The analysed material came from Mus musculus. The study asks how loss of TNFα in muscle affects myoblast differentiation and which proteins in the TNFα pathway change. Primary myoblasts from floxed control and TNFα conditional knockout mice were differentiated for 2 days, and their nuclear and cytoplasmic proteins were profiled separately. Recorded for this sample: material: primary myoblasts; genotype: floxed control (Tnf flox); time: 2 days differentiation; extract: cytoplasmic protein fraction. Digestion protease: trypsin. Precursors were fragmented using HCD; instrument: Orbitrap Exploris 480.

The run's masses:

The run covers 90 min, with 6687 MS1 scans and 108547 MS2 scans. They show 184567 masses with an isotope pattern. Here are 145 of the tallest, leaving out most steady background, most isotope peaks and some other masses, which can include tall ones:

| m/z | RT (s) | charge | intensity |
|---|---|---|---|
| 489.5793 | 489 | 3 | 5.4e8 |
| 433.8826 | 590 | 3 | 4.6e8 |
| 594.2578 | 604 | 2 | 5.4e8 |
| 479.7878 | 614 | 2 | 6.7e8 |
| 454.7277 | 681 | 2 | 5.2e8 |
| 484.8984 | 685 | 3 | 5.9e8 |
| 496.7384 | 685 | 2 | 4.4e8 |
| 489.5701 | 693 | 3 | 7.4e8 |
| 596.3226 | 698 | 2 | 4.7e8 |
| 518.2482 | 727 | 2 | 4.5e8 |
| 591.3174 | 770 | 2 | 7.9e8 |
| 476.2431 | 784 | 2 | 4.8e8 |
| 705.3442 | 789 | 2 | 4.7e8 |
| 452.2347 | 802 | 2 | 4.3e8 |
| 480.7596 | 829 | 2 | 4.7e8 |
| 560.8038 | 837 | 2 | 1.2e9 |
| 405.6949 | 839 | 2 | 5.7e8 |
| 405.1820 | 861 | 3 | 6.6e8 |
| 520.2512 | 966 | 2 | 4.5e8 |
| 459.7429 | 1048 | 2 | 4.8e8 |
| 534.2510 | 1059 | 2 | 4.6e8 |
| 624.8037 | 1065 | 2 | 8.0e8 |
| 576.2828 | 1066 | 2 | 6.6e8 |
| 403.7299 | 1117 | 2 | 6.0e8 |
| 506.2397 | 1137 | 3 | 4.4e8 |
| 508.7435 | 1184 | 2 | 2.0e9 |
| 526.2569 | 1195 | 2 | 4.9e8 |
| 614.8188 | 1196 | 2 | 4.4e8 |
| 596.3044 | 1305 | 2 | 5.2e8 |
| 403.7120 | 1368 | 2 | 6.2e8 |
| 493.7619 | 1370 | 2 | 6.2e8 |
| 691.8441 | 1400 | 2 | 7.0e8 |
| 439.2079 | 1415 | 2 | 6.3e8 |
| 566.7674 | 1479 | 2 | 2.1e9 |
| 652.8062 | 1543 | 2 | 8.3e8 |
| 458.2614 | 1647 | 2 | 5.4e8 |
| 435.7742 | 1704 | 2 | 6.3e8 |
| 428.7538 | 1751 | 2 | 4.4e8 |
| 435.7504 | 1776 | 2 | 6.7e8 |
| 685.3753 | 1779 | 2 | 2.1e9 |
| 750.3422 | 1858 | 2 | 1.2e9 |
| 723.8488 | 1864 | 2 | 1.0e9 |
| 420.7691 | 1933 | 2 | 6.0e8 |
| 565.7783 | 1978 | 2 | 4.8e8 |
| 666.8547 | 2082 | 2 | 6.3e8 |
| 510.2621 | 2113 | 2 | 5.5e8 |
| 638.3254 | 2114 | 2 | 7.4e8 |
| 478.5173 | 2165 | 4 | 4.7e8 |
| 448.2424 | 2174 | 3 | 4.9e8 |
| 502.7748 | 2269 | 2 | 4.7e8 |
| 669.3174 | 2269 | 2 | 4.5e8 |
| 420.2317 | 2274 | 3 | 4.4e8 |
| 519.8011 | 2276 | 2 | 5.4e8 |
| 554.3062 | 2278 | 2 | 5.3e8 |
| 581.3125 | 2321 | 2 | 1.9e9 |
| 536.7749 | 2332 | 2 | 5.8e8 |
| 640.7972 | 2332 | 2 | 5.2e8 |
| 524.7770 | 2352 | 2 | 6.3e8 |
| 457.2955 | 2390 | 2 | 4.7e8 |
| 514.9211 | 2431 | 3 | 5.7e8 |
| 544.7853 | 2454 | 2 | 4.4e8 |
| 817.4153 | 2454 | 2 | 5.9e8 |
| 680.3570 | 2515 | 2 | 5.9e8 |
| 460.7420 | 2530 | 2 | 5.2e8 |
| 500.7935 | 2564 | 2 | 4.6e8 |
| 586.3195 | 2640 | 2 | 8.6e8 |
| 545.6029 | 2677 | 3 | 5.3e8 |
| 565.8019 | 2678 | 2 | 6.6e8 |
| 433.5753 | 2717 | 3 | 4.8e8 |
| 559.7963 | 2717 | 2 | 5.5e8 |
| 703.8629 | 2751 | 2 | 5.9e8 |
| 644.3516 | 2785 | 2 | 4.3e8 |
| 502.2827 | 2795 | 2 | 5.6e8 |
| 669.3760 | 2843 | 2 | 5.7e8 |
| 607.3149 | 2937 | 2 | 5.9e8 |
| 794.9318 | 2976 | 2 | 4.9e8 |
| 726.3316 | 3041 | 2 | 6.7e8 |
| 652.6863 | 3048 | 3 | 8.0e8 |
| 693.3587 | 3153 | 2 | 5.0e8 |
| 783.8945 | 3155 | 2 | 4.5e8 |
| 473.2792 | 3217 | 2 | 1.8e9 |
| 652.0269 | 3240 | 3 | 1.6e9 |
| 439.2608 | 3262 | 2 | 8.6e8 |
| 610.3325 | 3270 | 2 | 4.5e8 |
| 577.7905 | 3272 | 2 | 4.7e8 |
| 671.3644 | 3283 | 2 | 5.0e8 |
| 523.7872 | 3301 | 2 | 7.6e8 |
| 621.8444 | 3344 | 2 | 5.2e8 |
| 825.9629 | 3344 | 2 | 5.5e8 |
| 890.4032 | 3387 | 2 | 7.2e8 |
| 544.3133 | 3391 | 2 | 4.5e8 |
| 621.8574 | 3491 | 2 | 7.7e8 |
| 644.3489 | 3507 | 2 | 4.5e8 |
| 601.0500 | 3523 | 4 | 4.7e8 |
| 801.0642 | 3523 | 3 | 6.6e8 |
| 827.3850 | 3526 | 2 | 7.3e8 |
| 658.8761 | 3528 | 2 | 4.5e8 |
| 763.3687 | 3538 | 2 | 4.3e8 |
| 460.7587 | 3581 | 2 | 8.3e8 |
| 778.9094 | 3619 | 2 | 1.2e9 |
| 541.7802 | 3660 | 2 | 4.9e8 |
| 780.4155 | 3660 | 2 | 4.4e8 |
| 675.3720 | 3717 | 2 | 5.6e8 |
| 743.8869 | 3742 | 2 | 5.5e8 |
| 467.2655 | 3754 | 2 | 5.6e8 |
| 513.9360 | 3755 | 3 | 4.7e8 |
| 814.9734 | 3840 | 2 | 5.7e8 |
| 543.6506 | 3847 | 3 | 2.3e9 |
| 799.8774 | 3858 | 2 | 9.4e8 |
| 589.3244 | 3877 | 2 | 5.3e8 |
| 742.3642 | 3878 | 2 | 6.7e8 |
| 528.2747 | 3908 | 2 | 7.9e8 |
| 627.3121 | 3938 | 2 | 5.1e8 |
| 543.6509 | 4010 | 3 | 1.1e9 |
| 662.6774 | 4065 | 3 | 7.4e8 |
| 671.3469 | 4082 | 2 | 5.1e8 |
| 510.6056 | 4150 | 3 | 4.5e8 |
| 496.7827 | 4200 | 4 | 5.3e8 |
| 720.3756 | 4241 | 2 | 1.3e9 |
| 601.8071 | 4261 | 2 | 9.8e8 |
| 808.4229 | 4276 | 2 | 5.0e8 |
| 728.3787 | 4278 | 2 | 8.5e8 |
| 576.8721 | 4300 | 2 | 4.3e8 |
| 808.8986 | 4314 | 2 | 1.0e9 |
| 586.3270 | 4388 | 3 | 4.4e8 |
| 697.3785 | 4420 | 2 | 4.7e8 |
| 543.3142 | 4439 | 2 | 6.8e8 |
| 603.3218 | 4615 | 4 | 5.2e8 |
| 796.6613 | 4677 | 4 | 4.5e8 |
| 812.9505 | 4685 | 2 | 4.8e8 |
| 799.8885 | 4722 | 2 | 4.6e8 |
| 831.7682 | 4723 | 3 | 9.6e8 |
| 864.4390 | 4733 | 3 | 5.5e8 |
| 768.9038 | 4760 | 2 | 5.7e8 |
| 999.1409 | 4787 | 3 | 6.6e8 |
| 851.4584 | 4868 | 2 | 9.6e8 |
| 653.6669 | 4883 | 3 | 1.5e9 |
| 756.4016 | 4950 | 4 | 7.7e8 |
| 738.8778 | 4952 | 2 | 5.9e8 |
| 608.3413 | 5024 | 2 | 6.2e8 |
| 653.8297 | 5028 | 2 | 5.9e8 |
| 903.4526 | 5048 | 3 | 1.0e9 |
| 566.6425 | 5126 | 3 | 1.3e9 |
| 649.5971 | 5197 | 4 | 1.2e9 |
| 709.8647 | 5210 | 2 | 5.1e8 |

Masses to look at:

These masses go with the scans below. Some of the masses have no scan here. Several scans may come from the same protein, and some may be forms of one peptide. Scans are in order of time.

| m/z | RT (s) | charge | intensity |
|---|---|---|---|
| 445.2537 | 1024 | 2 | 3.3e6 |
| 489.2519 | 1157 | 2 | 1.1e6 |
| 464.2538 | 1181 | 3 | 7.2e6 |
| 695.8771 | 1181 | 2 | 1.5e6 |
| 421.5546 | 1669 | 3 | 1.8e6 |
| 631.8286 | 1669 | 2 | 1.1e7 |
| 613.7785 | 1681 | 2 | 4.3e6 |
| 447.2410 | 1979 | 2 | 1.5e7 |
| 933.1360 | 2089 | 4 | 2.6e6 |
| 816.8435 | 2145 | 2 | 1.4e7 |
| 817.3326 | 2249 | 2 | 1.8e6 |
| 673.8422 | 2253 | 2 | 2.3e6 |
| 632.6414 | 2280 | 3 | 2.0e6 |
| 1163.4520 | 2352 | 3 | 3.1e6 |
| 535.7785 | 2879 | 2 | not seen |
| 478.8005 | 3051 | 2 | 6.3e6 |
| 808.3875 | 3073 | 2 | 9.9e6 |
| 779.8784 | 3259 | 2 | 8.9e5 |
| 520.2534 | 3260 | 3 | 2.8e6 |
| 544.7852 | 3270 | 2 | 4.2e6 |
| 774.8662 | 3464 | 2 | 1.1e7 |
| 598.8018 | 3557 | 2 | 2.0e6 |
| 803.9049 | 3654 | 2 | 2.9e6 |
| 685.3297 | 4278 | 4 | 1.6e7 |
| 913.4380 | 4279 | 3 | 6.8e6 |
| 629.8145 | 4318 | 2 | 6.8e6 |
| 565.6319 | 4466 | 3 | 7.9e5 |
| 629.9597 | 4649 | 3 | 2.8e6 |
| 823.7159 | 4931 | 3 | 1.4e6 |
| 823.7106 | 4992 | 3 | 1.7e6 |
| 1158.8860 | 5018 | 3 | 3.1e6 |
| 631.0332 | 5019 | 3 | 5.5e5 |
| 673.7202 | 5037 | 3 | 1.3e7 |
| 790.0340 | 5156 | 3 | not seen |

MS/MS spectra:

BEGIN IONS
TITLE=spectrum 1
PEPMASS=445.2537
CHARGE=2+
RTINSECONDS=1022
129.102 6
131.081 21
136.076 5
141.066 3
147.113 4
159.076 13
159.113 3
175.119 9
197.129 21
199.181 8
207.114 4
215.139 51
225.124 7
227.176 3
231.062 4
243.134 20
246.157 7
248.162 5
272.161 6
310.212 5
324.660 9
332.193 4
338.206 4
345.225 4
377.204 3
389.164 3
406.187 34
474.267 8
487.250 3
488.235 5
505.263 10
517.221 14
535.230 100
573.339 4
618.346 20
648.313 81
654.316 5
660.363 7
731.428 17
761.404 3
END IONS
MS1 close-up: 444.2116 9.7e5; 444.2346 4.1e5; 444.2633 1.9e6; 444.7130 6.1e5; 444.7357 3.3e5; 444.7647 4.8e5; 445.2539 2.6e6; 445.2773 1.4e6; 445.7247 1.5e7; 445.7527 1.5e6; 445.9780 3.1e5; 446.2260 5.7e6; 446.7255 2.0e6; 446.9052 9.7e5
Labelled peaks:
mz,ion
147.113,y1
248.162,y2
377.204,y3
505.263,y4
618.346,y5
731.428,y6
159.076,b2
272.161,b3
129.102,y1-H2O
487.250,y4-H2O
488.235,y4-NH3
141.066,b2-H2O
131.081,a2
Rank 1: SALLQETK
Confidence: 99%

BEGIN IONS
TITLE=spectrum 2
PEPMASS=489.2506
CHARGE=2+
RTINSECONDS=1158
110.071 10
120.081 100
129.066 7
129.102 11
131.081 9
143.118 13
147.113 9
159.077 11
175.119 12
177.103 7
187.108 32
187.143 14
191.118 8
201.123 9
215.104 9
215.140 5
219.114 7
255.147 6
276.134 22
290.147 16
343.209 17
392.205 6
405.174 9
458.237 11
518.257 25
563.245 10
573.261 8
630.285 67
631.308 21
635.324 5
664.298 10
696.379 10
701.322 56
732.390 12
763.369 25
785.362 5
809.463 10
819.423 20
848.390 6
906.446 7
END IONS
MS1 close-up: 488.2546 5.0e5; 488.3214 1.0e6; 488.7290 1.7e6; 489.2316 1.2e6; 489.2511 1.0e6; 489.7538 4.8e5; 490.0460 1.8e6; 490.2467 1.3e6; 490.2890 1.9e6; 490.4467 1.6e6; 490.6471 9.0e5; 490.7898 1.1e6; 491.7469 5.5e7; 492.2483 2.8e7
Labelled peaks:
mz,ion
175.119,y1
290.147,y2
405.174,y3
518.257,y4
732.390,y6
819.423,y7
159.077,b2
131.081,a2
Rank 1: ASSTLLDDR
Confidence: 99%

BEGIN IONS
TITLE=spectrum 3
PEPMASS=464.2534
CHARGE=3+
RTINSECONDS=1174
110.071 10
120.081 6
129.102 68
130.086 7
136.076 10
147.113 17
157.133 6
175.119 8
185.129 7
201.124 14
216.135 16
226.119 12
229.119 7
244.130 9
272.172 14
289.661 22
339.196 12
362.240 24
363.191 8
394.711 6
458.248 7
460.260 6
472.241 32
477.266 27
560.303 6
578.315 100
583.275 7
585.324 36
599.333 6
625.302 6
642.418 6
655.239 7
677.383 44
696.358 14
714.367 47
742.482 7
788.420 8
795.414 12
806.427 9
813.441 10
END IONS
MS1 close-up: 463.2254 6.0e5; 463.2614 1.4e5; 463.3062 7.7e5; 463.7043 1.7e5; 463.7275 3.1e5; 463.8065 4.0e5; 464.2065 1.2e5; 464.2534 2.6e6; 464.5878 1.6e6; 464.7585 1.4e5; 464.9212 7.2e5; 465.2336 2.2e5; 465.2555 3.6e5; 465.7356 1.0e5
Labelled peaks:
mz,ion
147.113,y1
362.240,y3
477.266,y4
578.315,y5
289.661,y5^2
677.383,y6
339.196,y6^2
806.427,y7
460.260,y8^2
244.130,b2
472.241,b4
585.324,b5
714.367,b6
813.441,b7
129.102,y1-H2O
130.086,y1-NH3
560.303,y5-H2O
788.420,y7-H2O
394.711,y7-H2O^2
226.119,b2-H2O
696.358,b6-H2O
216.135,a2
458.248,parent-H2O^3
201.124,int VT
229.119,int LD
Rank 1: DKLDLEVTDSKK
Confidence: 99%

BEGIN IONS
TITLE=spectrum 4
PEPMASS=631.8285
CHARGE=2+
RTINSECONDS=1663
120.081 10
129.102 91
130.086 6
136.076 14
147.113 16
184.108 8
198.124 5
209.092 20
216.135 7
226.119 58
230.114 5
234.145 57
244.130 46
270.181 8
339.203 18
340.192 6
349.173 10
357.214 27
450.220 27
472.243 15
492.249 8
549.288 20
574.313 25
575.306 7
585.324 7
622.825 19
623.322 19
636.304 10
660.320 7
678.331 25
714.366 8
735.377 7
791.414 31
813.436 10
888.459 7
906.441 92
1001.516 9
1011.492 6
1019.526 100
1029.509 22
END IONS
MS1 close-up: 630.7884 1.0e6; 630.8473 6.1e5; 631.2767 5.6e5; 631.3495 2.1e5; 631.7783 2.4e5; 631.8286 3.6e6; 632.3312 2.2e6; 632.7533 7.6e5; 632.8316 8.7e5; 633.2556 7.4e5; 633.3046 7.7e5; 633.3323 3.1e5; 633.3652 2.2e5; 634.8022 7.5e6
Against scan 3, the neutral mass is about 128.10 Da lighter. Recurring here: scan 3's b2, b4, b5, b6, b7 and y1. Shifted by that mass: that scan's y3 to 234.145 (y2 here), y4 to 349.173 (y3 here), y5 to 450.220 (y4 here), y6 to 549.288 (y5 here), y7 to 678.331 (y6 here).
Labelled peaks:
mz,ion
147.113,y1
234.145,y2
349.173,y3
450.220,y4
549.288,y5
678.331,y6
791.414,y7
906.441,y8
1019.526,y9
574.313,y10^2
244.130,b2
357.214,b3
472.243,b4
585.324,b5
714.366,b6
813.436,b7
1029.509,b9
129.102,y1-H2O
130.086,y1-NH3
660.320,y6-H2O
1001.516,y9-H2O
226.119,b2-H2O
339.203,b3-H2O
1011.492,b9-H2O
216.135,a2
622.825,parent-H2O^2
623.322,parent-H2O^2+i
Rank 1: DKLDLEVTDSK
Confidence: 99%

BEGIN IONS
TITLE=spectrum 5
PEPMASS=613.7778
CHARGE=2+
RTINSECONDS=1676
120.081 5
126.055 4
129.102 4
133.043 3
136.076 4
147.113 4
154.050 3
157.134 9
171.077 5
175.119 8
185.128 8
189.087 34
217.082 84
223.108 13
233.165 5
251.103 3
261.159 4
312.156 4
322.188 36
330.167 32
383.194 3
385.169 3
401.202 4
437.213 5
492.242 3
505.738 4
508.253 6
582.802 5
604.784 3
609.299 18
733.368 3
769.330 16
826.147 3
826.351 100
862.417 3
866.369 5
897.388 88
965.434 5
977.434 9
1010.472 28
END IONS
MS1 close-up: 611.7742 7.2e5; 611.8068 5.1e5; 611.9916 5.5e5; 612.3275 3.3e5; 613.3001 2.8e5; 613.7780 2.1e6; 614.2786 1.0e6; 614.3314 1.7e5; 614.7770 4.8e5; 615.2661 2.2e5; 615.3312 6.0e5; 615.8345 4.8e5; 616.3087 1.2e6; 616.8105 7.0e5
Labelled peaks:
mz,ion
175.119,y1
322.188,y2
437.213,y3
508.253,y4
609.299,y5
769.330,y6
385.169,y6^2
826.351,y7
897.388,y8
1010.472,y9
505.738,y9^2
217.082,b2
330.167,b3
401.202,b4
312.156,b3-H2O
383.194,b4-H2O
189.087,a2
157.134,int LA-CO
185.128,int LA
120.081,F immonium
133.043,C(cam) immonium
Rank 1: SELAGC(cam)TADFR
Confidence: 99%

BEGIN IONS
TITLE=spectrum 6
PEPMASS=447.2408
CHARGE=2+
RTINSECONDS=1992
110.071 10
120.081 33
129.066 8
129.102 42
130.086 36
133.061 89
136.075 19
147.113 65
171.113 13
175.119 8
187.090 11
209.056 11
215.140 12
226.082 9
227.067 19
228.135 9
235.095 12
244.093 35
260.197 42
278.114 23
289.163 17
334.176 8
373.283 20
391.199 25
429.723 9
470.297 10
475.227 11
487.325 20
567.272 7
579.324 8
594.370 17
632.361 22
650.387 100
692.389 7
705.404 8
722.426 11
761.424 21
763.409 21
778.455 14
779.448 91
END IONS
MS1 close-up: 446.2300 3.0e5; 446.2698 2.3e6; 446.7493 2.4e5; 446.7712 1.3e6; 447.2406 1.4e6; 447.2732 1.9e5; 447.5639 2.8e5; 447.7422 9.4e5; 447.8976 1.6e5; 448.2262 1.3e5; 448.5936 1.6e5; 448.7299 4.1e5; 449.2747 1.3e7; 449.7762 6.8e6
Labelled peaks:
mz,ion
147.113,y1
260.197,y2
373.283,y3
487.325,y4
650.387,y5
778.455,y6
244.093,b2
129.102,y1-H2O
130.086,y1-NH3
470.297,y4-NH3
761.424,y6-NH3
226.082,b2-H2O
227.067,b2-NH3
228.135,int NL
278.114,int YN
391.199,int YNL
136.075,Y immonium
Rank 1: DQYNLLK
Confidence: 99%

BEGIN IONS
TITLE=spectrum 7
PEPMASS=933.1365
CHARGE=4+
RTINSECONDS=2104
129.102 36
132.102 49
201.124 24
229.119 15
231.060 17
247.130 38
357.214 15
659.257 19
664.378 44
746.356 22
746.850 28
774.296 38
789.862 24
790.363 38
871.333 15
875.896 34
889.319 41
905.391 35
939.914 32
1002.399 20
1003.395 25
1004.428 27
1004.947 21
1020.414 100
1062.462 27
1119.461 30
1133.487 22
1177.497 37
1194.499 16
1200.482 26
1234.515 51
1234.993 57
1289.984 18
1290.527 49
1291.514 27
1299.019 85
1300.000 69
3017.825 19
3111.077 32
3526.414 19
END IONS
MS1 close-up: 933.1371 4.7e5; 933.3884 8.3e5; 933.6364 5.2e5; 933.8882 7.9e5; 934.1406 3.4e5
Labelled peaks:
mz,ion
132.102,y1
247.130,y2
790.363,y7
905.391,y8
1020.414,y9
1133.487,y10
357.214,b3
664.378,b6
746.356,b13^2
789.862,b14^2
875.896,b16^2
939.914,b17^2
1004.428,b18^2
1119.461,b20^2
1234.515,b22^2
1299.019,b23^2
229.119,y2-H2O
1002.399,y9-H2O
1003.395,y9-NH3
1290.527,b23-NH3^2
231.060,int DD
Rank 1: LKDLGHPVEEEDESGDQEDDDDEIDDGDKDQDI
Confidence: 90%

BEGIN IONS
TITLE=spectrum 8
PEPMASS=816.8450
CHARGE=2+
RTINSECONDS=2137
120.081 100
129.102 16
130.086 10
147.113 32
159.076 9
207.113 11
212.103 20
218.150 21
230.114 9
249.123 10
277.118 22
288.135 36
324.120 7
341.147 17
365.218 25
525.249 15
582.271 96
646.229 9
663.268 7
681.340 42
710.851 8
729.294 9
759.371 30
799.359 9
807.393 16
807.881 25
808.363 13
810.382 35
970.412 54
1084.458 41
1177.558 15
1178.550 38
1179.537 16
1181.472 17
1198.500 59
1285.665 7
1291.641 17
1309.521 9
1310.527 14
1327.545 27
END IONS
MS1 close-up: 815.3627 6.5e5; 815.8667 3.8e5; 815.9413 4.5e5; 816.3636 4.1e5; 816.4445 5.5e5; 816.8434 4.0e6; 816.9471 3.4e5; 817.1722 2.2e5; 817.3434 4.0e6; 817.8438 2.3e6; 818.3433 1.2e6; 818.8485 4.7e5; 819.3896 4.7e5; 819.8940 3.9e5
Labelled peaks:
mz,ion
147.113,y1
218.150,y2
365.218,y3
525.249,y4
582.271,y5
681.340,y6
810.382,y7
970.412,y8
1084.458,y9
1198.500,y10
1327.545,y11
159.076,b2
663.268,b6
129.102,y1-H2O
130.086,y1-NH3
1181.472,y10-NH3
1309.521,y11-H2O
729.294,y12-NH3^2
288.135,b3-H2O
249.123,int FE-CO
277.118,int FE
120.081,F immonium
1310.527,y11-H2O+i
Rank 1: ASFENNC(cam)EVGC(cam)FAK
Confidence: 99%

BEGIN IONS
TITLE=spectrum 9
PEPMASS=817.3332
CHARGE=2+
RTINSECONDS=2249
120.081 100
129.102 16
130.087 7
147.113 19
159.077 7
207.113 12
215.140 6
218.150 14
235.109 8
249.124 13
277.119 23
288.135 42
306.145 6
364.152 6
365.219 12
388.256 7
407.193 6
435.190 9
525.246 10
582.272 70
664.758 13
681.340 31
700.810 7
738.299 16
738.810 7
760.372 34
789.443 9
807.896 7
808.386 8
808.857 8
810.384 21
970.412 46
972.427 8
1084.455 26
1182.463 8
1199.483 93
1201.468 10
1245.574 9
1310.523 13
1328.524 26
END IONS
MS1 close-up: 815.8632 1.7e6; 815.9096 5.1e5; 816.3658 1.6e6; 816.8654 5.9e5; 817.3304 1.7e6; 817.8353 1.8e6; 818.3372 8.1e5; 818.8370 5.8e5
Relative to scan 8, this peptide measures about 0.98 Da heavier. Shared peaks include scan 8's y2, y3, y4, y5, y6, y7, y8 and y9. Shifted by that mass: that scan's y10 to 1199.483, y11 to 1328.524.
Labelled peaks:
mz,ion
147.113,y1
218.150,y2
365.219,y3
525.246,y4
582.272,y5
681.340,y6
810.384,y7
970.412,y8
1084.455,y9
1199.483,y10
1328.524,y11
738.299,y12^2
159.077,b2
306.145,b3
435.190,b4
129.102,y1-H2O
130.087,y1-NH3
1182.463,y10-NH3
1310.523,y11-H2O
288.135,b3-H2O
407.193,a4
207.113,int SF-CO
235.109,int SF
249.124,int FE-CO
277.119,int FE
364.152,int SFE
120.081,F immonium
Rank 1: ASFEN(deam)NC(cam)EVGC(cam)FAK
Confidence: 95%

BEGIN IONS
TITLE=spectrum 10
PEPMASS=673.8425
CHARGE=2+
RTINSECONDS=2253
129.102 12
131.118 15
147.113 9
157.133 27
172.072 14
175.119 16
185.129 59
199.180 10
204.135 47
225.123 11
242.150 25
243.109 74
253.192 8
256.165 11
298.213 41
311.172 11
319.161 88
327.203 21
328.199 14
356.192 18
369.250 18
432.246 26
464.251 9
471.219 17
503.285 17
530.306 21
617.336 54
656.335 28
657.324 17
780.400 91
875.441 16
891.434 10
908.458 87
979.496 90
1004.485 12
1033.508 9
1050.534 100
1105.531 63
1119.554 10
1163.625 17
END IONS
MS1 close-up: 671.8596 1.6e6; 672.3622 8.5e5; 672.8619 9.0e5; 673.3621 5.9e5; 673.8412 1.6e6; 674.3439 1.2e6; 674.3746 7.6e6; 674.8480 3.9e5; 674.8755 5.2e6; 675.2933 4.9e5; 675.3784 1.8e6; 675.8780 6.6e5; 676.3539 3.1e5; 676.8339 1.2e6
Labelled peaks:
mz,ion
175.119,y1
875.441,y7
1004.485,y8
1105.531,y9
242.150,b2
225.123,b2-NH3
Rank 1: LQTENCELLQR
Confidence: 85%

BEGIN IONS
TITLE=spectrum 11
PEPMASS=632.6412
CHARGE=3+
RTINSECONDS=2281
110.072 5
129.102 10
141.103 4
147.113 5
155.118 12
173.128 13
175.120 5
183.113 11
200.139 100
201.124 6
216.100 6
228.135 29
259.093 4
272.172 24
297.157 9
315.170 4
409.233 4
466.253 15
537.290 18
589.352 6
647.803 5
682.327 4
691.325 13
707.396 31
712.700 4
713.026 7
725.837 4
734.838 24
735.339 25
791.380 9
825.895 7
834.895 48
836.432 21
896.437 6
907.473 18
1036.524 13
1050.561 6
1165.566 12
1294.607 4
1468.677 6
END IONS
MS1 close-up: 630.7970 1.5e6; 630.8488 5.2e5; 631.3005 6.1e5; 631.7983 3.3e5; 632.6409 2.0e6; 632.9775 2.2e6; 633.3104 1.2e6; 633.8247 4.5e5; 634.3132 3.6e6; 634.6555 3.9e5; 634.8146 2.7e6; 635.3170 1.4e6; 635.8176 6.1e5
Labelled peaks:
mz,ion
175.120,y1
272.172,y2
409.233,y3
466.253,y4
537.290,y5
707.396,y7
836.432,y8
907.473,y9
1036.524,y10
1165.566,y11
1294.607,y12
647.803,y12^2
691.325,y13^2
1468.677,y14
734.838,y14^2
791.380,y15^2
834.895,y16^2
228.135,b2
315.170,b3
682.327,y13-H2O^2
725.837,y14-H2O^2
825.895,y16-H2O^2
297.157,b3-H2O
200.139,a2
173.128,int IS-CO
183.113,int IS-H2O
201.124,int IS
259.093,int EE
110.072,H immonium
735.339,y14^2+i
Rank 1: NISLSSEEEAEGLAGHPR
Confidence: 99%

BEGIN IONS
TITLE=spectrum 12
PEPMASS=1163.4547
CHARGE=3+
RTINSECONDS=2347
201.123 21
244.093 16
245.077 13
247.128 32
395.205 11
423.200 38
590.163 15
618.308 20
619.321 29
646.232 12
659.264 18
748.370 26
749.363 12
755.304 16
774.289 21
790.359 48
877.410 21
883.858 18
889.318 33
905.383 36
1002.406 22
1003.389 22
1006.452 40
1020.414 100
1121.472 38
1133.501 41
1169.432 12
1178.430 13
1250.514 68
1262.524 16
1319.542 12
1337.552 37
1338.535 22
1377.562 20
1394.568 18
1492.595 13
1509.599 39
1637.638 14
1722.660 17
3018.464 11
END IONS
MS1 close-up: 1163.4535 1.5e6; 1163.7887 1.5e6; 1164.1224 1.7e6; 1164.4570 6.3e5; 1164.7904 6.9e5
Against scan 7, this peptide measures about 241.17 Da lighter. Recurring here: scan 7's y2, y7, y8, y9 and y10. Shifted by that mass, divided by the ion's charge: scan 7's b6 to 423.200 (b4 here), b16^2 to 755.304 (b14^2 here), b18^2 to 883.858 (b16^2 here), b23^2 to 1178.430 (b21^2 here).
Labelled peaks:
mz,ion
247.128,y2
618.308,y5
790.359,y7
905.383,y8
1020.414,y9
1133.501,y10
1262.524,y11
1377.562,y12
1492.595,y13
1722.660,y15
423.200,b4
619.321,b6
748.370,b7
877.410,b8
1006.452,b9
1121.472,b10
1250.514,b11
1337.552,b12
1394.568,b13
1509.599,b14
755.304,b14^2
1637.638,b15
883.858,b16^2
1178.430,b21^2
1002.406,y9-H2O
1003.389,y9-NH3
1319.542,b12-H2O
1169.432,b21-H2O^2
201.123,a2
395.205,a4
244.093,int DQ
245.077,int ED
Rank 1: DLGHPVEEEDESGDQEDDDDEIDDGDKDQDI
Confidence: 99%

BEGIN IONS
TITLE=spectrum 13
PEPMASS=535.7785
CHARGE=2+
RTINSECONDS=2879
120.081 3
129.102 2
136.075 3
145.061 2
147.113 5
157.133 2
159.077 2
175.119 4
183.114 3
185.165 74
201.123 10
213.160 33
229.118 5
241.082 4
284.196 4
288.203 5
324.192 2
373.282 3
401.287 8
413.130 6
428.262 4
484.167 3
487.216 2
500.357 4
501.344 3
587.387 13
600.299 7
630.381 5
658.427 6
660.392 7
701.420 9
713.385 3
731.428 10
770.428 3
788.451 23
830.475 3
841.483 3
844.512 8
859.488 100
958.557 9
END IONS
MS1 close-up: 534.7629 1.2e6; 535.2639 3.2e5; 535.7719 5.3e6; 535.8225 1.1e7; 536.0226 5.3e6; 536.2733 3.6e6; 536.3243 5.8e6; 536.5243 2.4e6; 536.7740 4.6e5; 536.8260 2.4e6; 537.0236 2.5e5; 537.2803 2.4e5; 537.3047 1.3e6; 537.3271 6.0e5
Labelled peaks: -
Rank 1: unidentified
A peptide near this m/z would explain some peaks: LVASAEQLLK, charge 2, m/z 536.33; its peaks: y1 147.113, b2 213.160, b3 284.196, y3 373.282, y5 630.381, y6 701.420, y7 788.451, y8 859.488, y9 958.557

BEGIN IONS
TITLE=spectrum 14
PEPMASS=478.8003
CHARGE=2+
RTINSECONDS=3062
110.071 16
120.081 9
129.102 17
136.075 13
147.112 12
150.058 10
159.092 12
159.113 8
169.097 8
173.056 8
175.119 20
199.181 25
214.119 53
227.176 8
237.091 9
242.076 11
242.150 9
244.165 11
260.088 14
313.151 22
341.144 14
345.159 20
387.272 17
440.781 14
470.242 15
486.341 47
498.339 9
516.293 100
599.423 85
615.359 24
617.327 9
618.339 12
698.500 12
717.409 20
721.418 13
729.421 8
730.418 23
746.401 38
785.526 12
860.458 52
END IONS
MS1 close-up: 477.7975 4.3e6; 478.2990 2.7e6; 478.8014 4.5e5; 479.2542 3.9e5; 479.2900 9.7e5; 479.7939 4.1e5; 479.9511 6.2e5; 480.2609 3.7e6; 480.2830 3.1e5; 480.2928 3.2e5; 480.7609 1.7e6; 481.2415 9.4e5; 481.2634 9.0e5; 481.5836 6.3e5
Labelled peaks: -
Rank 1: unidentified

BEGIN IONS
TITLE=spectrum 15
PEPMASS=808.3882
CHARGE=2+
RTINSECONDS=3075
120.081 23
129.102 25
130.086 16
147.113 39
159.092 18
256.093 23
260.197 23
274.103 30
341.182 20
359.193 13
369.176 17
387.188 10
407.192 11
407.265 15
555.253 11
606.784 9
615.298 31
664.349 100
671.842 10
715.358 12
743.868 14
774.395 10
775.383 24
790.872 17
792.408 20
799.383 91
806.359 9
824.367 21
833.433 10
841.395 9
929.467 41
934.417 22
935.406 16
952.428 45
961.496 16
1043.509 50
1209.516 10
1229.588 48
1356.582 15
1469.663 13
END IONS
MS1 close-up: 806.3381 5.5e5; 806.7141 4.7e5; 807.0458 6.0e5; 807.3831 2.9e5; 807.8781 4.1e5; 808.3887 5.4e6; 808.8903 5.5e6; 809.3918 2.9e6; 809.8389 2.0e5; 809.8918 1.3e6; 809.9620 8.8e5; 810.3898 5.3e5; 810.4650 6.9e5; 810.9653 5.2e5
Labelled peaks:
mz,ion
147.113,y1
260.197,y2
407.265,y3
664.349,y5
792.408,y6
929.467,y7
1043.509,y8
1229.588,y9
615.298,y9^2
671.842,y10^2
715.358,y11^2
743.868,y12^2
274.103,b3
387.188,b4
824.367,b7
952.428,b8
1209.516,b10
1356.582,b11
1469.663,b12
129.102,y1-H2O
130.086,y1-NH3
775.383,y6-NH3
606.784,y9-NH3^2
256.093,b3-H2O
369.176,b4-H2O
555.253,b5-H2O
806.359,b7-H2O
934.417,b8-H2O
935.406,b8-NH3
359.193,a4
799.383,parent-H2O^2
120.081,F immonium
159.092,W immonium
Rank 1: EGSIWNHQPC(cam)FLK
Confidence: 99%

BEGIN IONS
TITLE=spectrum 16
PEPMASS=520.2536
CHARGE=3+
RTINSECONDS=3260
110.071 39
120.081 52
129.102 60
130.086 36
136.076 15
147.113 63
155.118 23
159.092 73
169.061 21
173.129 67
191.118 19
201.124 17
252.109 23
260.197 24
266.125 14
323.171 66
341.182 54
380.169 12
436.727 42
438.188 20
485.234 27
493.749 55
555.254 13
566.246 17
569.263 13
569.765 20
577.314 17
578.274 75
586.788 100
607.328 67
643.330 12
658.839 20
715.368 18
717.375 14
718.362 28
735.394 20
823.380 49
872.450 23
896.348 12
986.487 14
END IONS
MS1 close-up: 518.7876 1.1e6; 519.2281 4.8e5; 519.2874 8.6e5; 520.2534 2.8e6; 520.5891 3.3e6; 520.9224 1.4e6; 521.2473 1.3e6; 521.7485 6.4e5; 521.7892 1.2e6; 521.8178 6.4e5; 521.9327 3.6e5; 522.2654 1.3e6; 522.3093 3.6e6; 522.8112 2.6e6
Relative to scan 15, this peptide measures about 57.02 Da lighter. The peaks in common include that scan's y1 and y2. Moved by the same mass, divided by the ion's charge: scan 15's y5 to 607.328, y6 to 735.394, y7 to 872.450, y8 to 986.487, y9^2 to 586.788.
Labelled peaks:
mz,ion
147.113,y1
260.197,y2
607.328,y5
735.394,y6
872.450,y7
436.727,y7^2
986.487,y8
493.749,y8^2
586.788,y9^2
643.330,y10^2
129.102,y1-H2O
130.086,y1-NH3
718.362,y6-NH3
485.234,y8-NH3^2
578.274,y9-NH3^2
169.061,b2-H2O
555.254,b5-H2O
173.129,int SI-CO
201.124,int SI
252.109,int NH
266.125,int HQ
380.169,int NHQ
438.188,int WNH
566.246,int WNHQ
110.071,H immonium
120.081,F immonium
159.092,W immonium
Rank 1: EGSIWNHQPCFLK
Confidence: 99%

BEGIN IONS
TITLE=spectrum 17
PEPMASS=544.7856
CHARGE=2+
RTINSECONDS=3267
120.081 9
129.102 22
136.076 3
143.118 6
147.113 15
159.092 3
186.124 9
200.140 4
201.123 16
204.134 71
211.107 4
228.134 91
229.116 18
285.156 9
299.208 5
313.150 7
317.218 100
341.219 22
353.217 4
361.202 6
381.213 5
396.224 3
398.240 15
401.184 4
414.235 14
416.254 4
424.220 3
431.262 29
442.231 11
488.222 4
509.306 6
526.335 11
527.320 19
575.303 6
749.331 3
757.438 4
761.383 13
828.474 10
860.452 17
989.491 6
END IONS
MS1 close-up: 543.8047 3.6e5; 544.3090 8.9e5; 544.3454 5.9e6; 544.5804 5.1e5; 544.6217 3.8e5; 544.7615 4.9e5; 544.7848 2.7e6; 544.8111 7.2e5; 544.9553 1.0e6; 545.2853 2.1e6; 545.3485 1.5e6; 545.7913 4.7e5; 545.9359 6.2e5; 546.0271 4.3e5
Labelled peaks:
mz,ion
147.113,y1
575.303,y5
761.383,y6
860.452,y7
989.491,y8
229.116,b2
129.102,y1-H2O
211.107,b2-H2O
201.123,a2
159.092,W immonium
Rank 1: VEVWDVVDK
Confidence: 99%

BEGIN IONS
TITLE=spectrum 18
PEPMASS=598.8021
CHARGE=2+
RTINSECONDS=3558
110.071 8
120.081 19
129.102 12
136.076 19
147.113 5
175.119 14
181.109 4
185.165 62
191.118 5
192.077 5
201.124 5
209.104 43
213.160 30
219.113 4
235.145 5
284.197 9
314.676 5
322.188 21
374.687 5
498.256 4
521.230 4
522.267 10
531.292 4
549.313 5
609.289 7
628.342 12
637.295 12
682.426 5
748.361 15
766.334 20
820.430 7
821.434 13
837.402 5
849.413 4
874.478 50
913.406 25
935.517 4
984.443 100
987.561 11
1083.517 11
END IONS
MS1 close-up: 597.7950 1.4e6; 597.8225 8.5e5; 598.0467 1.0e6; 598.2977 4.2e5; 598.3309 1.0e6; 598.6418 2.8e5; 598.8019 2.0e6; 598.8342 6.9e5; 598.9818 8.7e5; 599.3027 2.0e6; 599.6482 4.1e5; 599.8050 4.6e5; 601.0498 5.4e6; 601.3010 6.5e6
Labelled peaks:
mz,ion
175.119,y1
522.267,y4
637.295,y5
766.334,y6
913.406,y7
984.443,y8
1083.517,y9
213.160,b2
284.197,b3
185.165,a2
191.118,int AF-CO
219.113,int AF
120.081,F immonium
Rank 1: IVAFEN(deam)AFER
Confidence: 98%

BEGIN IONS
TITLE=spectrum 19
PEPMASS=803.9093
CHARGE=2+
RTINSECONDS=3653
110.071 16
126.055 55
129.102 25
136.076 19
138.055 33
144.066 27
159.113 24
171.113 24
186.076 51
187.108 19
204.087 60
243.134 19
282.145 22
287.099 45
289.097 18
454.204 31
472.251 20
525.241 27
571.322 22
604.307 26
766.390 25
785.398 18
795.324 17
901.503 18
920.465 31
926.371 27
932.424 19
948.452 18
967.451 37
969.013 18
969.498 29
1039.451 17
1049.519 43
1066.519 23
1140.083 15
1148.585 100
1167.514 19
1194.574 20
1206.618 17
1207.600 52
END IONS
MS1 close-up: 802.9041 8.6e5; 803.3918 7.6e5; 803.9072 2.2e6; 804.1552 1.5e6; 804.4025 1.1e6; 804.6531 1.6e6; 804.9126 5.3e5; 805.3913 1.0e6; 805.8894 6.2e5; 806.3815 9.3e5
Labelled peaks:
mz,ion
604.307,y5
967.451,y8
1066.519,y9
1194.574,y10
171.113,b2
766.390,y13-H2O^2
136.076,Y immonium
Rank 1: GILEQVEAYQTEAR
Confidence: 90%

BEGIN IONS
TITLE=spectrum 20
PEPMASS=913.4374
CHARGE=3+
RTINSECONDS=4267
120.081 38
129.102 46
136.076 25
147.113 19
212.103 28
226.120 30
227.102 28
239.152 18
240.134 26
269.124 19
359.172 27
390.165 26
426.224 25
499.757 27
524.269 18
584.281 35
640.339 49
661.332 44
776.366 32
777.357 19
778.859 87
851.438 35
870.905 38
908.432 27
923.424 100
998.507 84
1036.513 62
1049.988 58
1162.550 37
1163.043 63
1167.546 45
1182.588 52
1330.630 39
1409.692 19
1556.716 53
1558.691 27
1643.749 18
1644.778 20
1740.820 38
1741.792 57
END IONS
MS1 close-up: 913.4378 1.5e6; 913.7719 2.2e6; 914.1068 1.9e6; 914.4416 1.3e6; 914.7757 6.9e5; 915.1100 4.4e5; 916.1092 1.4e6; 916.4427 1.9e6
Labelled peaks:
mz,ion
147.113,y1
524.269,y4
661.332,y5
776.366,y6
923.424,y7
1036.513,y8
1167.546,y9
584.281,y9^2
1330.630,y10
1556.716,y12
778.859,y12^2
1643.749,y13
1740.820,y14
870.905,y14^2
1049.988,y17^2
1162.550,y19^2
640.339,b6
851.438,b8
426.224,b8^2
998.507,b9
499.757,b9^2
1182.588,b11
908.432,b16^2
129.102,y1-H2O
269.124,b3-H2O
212.103,int PN
226.120,int PQ
227.102,int PE
359.172,int PNF
390.165,int PEY
120.081,F immonium
136.076,Y immonium
1163.043,y19^2+i
Rank 1: ASQKPQPNFPSPEYMIFDHEFTK
Confidence: 99%

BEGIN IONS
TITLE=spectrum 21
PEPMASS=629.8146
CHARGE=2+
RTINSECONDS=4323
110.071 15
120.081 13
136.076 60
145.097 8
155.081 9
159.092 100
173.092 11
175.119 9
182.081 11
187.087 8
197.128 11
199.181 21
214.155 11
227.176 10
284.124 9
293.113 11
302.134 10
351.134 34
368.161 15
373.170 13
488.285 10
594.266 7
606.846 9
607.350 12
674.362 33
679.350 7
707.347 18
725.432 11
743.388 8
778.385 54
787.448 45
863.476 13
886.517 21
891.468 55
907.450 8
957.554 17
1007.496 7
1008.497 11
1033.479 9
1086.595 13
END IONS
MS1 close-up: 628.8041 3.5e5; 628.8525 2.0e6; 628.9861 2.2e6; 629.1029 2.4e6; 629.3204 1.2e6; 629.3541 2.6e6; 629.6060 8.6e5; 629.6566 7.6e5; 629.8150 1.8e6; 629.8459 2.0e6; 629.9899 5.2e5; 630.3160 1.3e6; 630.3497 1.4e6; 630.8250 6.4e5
Labelled peaks:
mz,ion
182.081,y1
368.161,y2
594.266,b6
707.347,b7
778.385,b8
891.468,b9
679.350,a7
863.476,a9
110.071,H immonium
136.076,Y immonium
159.092,W immonium
Rank 1: NLHGDGIALWY
Confidence: 95%

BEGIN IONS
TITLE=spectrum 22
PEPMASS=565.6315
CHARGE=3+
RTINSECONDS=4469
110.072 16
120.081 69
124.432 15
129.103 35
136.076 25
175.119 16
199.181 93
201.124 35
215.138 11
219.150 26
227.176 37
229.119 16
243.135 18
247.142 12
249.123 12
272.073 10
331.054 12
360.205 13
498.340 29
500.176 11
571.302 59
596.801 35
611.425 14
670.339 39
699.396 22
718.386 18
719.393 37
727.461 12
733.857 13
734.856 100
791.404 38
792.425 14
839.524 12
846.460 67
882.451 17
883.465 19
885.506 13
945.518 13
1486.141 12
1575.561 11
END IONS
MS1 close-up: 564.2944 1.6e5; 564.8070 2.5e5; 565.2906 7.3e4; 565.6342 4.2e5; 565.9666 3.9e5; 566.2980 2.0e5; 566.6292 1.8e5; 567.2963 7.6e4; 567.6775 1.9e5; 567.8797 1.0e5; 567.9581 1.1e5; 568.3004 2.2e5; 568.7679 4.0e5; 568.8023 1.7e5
Labelled peaks:
mz,ion
175.119,y1
571.302,y5
699.396,y6
846.460,y7
596.801,y10^2
670.339,y11^2
734.856,y12^2
791.404,y13^2
227.176,b2
229.119,y4-NH3^2
199.181,a2
215.138,int LE-CO
219.150,int VF-CO
243.135,int LE
247.142,int VF
120.081,F immonium
Rank 1: LLEFC(cam)SVFKPAMPR
Confidence: 99%

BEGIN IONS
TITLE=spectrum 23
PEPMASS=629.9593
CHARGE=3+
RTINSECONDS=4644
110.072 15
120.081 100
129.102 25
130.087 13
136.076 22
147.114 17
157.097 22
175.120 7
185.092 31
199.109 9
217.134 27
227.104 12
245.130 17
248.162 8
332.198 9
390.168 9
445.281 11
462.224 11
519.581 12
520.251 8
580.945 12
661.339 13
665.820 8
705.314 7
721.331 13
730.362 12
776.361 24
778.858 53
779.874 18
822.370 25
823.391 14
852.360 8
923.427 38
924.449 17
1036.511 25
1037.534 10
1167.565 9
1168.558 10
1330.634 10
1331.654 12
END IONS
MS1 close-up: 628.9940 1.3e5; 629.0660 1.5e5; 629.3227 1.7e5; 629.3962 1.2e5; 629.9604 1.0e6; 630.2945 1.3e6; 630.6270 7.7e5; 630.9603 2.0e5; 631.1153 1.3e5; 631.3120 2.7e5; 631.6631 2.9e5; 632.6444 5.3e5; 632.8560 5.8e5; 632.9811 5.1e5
Compared with scan 20, this peptide measures about 850.43 Da lighter. Shared peaks include scan 20's y1, y5, y6, y7, y8, y9, y10 and y12^2.
Labelled peaks:
mz,ion
147.114,y1
248.162,y2
661.339,y5
776.361,y6
923.427,y7
462.224,y7^2
1036.511,y8
1167.565,y9
1330.634,y10
665.820,y10^2
778.858,y12^2
519.581,y12^3
822.370,y13^2
245.130,b2
721.331,b6
852.360,b7
129.102,y1-H2O
130.087,y1-NH3
217.134,a2
157.097,int PS-CO
185.092,int PS
199.109,int PE-CO
227.104,int PE
390.168,int PEY
110.072,H immonium
120.081,F immonium
136.076,Y immonium
Rank 1: FPSPEYMIFDHEFTK
Confidence: 99%

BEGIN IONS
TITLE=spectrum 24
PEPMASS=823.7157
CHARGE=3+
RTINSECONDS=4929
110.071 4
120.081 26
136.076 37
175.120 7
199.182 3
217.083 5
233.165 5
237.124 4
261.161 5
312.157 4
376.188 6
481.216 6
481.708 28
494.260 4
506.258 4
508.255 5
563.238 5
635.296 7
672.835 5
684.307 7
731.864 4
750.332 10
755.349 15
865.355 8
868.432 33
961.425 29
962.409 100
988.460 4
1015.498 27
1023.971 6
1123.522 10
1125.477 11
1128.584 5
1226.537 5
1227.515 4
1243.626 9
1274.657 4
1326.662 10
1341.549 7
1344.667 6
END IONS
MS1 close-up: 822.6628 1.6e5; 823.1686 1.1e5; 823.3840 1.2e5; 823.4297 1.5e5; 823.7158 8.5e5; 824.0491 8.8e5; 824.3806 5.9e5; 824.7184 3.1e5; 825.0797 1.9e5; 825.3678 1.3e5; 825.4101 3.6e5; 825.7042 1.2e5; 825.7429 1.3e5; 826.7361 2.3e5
Labelled peaks:
mz,ion
175.120,y1
506.258,y4
635.296,y5
750.332,y6
865.355,y7
962.409,y8
481.708,y8^2
1125.477,y9
563.238,y9^2
1226.537,y10
1341.549,y11
684.307,b6
755.349,b7
868.432,b8
1015.498,b9
508.255,b9^2
1128.584,b10
1243.626,b11
1344.667,b12
672.835,b12^2
1326.662,b12-H2O
1023.971,b18-H2O^2
217.083,int DT
233.165,int IF-CO
261.161,int IF
376.188,int FLD
110.071,H immonium
120.081,F immonium
136.076,Y immonium
Rank 1: DNFHGLAIFLDTYPN(deam)DETTER
Confidence: 99%

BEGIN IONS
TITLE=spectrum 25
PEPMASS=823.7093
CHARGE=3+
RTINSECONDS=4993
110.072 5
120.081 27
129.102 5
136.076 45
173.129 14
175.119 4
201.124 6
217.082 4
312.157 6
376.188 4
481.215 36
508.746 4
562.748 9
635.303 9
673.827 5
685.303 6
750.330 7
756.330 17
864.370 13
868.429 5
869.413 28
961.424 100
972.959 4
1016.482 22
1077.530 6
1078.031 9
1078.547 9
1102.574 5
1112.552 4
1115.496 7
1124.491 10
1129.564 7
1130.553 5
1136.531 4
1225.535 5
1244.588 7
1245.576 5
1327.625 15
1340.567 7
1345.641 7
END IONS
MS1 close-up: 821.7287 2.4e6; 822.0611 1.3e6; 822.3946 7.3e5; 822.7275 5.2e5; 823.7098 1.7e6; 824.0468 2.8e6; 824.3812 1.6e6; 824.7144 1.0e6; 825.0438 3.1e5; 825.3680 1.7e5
The same precursor as scan 24. A modification may sit on another residue here, which would move the fragments between the two sites. Shared peaks include scan 24's y1, y5 and y6.
Labelled peaks:
mz,ion
175.119,y1
635.303,y5
750.330,y6
864.370,y7
961.424,y8
481.215,y8^2
1124.491,y9
562.748,y9^2
1225.535,y10
1340.567,y11
685.303,b6
756.330,b7
869.413,b8
1016.482,b9
508.746,b9^2
1129.564,b10
1244.588,b11
1345.641,b12
1112.552,b10-NH3
1327.625,b12-H2O
217.082,int DT
376.188,int FLD
110.072,H immonium
120.081,F immonium
136.076,Y immonium
Rank 1: DN(deam)FHGLAIFLDTYPNDETTER
Confidence: 90%

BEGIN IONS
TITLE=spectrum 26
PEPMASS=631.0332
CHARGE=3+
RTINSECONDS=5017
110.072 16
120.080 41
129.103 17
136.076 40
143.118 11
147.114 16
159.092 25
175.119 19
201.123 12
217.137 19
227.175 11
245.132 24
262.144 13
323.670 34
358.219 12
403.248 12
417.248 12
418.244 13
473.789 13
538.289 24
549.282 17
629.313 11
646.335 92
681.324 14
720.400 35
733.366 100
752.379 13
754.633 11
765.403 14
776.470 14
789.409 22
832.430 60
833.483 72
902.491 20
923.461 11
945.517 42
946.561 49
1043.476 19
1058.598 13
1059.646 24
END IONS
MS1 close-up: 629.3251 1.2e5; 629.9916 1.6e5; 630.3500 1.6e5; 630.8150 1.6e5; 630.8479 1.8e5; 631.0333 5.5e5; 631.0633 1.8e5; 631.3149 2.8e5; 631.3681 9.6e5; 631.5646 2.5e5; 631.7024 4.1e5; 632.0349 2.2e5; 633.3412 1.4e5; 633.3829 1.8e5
Labelled peaks:
mz,ion
175.119,y1
418.244,y4
549.282,y5
646.335,y6
323.670,y6^2
733.366,y7
832.430,y8
945.517,y9
1058.598,y10
720.400,b7
833.483,b8
946.561,b9
1059.646,b10
629.313,y6-NH3
143.118,a2
227.175,int II
Rank 1: LGPPVQQIILVSPMGVSR
Confidence: 99%

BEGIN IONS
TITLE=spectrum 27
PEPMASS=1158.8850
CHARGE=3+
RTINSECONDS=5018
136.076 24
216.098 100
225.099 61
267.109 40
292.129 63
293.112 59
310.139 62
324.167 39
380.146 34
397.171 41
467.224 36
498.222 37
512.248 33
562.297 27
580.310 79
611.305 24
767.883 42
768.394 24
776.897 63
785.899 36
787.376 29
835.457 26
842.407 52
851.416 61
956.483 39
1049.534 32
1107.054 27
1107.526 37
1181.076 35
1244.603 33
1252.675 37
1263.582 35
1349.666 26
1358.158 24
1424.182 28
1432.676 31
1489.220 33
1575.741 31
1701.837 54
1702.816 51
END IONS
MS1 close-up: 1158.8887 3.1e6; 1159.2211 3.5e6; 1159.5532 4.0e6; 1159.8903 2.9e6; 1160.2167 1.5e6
Labelled peaks:
mz,ion
310.139,y2
397.171,y3
498.222,y4
611.305,y5
267.109,b2
467.224,b4
580.310,b5
1252.675,b11
785.899,b15^2
1701.837,b16
851.416,b16^2
956.483,b18^2
1049.534,b19^2
1107.054,b20^2
1244.603,b22^2
1432.676,b26^2
1489.220,b27^2
292.129,y2-H2O
293.112,y2-NH3
380.146,y3-NH3
562.297,b5-H2O
776.897,b15-H2O^2
842.407,b16-H2O^2
1358.158,b25-H2O^2
1424.182,b26-NH3^2
216.098,int SQ
225.099,int HS
512.248,int PLWD
787.376,int PLWDFQ
136.076,Y immonium
Rank 1: EHSLIKPYQGVGSSSMPLWDFQGSTMLTSQY
Confidence: 90%

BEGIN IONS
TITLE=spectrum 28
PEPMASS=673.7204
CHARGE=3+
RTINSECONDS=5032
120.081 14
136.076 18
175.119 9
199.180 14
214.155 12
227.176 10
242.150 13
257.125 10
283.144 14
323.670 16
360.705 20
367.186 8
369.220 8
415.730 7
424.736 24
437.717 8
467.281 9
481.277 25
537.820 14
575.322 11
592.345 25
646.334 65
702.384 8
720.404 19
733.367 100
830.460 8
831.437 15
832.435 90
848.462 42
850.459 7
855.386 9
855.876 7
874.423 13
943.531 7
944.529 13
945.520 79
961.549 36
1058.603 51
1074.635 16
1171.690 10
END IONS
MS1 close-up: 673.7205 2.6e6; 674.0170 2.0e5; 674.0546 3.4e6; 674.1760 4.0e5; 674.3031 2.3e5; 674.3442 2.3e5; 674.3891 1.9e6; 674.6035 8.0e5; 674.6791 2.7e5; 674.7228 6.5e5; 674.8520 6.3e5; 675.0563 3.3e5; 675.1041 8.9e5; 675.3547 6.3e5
Compared with scan 26, the neutral mass is about 128.06 Da heavier. Shared peaks include that scan's y1, y6, y6^2, y7, y8, y9 and y10. Shifted by that mass: that scan's b7 to 848.462 (b8 here), b8 to 961.549 (b9 here), b9 to 1074.635 (b10 here).
Labelled peaks:
mz,ion
175.119,y1
646.334,y6
323.670,y6^2
733.367,y7
367.186,y7^2
832.435,y8
945.520,y9
1058.603,y10
1171.690,y11
242.150,b2
592.345,b6
720.404,b7
848.462,b8
961.549,b9
1074.635,b10
575.322,b6-NH3
830.460,b8-H2O
831.437,b8-NH3
943.531,b9-H2O
944.529,b9-NH3
214.155,a2
199.180,int II-CO
227.176,int II
257.125,int QQ
Rank 1: QLGPPVQQIILVSPMGVSR
Confidence: 99%

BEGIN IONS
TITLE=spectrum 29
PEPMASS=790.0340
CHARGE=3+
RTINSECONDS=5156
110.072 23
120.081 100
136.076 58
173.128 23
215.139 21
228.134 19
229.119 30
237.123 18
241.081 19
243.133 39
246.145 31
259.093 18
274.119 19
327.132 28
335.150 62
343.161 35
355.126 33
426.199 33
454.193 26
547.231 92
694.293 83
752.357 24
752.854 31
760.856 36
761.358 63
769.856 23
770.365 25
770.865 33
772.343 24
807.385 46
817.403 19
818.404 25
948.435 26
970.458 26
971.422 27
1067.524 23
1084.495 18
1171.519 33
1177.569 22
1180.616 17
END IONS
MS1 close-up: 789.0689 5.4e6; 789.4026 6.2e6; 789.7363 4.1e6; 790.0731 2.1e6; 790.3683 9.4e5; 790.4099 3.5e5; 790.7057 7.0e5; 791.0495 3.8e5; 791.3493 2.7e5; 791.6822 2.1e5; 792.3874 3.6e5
Labelled peaks:
mz,ion
335.150,y2
547.231,y4
274.119,y4^2
694.293,y5
807.385,y6
1084.495,y8
1171.519,y9
970.458,b9
173.128,a2
215.139,int IE-CO
228.134,int QV
243.133,int IE
120.081,F immonium
136.076,Y immonium
Rank 1: SLGIENPVC(cam)QVSNYLFPDC(cam)R
Confidence: 90%

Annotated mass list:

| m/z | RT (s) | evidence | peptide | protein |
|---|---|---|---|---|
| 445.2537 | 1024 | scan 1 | SALLQETK | Uso1 |
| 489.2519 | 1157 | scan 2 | ASSTLLDDR | Uso1 |
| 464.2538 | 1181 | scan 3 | DKLDLEVTDSKK | Uso1 |
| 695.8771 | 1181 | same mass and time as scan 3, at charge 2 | DKLDLEVTDSKK | Uso1 |
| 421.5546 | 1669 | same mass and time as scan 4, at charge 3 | DKLDLEVTDSK | Uso1 |
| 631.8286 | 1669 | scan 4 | DKLDLEVTDSK | Uso1 |
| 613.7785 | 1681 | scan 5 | SELAGC(cam)TADFR | Lman2 |
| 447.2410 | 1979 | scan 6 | DQYNLLK | Uso1 |
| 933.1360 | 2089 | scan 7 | LKDLGHPVEEEDESGDQEDDDDEIDDGDKDQDI | Uso1 |
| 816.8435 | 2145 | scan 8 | ASFENNC(cam)EVGC(cam)FAK | Eif6 |
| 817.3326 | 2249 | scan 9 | ASFEN(deam)NC(cam)EVGC(cam)FAK | Eif6 |
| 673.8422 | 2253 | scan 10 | LQTENCELLQR | Uso1 |
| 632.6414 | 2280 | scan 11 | NISLSSEEEAEGLAGHPR | Rabl6 |
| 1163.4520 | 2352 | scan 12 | DLGHPVEEEDESGDQEDDDDEIDDGDKDQDI | Uso1 |
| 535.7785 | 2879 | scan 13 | unknown | - |
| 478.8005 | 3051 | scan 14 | unknown | - |
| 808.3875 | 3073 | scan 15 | EGSIWNHQPC(cam)FLK | Lman2 |
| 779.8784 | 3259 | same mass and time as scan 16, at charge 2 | EGSIWNHQPCFLK | Lman2 |
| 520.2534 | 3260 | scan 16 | EGSIWNHQPCFLK | Lman2 |
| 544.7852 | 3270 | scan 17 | VEVWDVVDK | Rabl6 |
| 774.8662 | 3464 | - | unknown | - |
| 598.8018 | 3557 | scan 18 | IVAFEN(deam)AFER | Uso1 |
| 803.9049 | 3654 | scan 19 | GILEQVEAYQTEAR | Kdm5c |
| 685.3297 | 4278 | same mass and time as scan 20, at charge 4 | ASQKPQPNFPSPEYMIFDHEFTK | Uso1 |
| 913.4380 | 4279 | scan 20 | ASQKPQPNFPSPEYMIFDHEFTK | Uso1 |
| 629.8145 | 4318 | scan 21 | NLHGDGIALWY | Lman2 (or a close relative) |
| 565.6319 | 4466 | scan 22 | LLEFC(cam)SVFKPAMPR | Ccnh |
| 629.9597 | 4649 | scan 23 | FPSPEYMIFDHEFTK | Uso1 |
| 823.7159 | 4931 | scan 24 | DNFHGLAIFLDTYPN(deam)DETTER | Lman2 |
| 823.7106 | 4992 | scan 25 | DN(deam)FHGLAIFLDTYPNDETTER | Lman2 |
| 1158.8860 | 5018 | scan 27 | EHSLIKPYQGVGSSSMPLWDFQGSTMLTSQY | Lman2 |
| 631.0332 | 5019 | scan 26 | LGPPVQQIILVSPMGVSR | Uso1 |
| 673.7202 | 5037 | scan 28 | QLGPPVQQIILVSPMGVSR | Uso1 |
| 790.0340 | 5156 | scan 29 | SLGIENPVC(cam)QVSNYLFPDC(cam)R | Mcat |

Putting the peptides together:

- Scans 1, 2, 3, 4, 6, 7, 10, 12, 18, 20, 23, 26 and 28: 13 peptides of General vesicular transport factor p115 (Uso1, Q9Z1Z0). These scans cover residues 31-39, 152-170, 203-212, 593-615, 699-705, 811-821, 851-858, 893-904 and 927-959 of its 959 residues.
- Scans 5, 15, 16, 21, 24, 25 and 27: 5 peptides of Vesicular integral-membrane protein VIP36 (Lman2, Q9DBH5). These scans cover residues 59-89, 100-112, 129-139, 154-174 and 199-209 of its 358 residues. 1 of the peptides could also come from a close relative.
- Scans 11 and 17: 2 peptides of Rab-like protein 6 (Rabl6, Q5U3K5). These scans cover residues 96-104 and 478-495 of its 725 residues.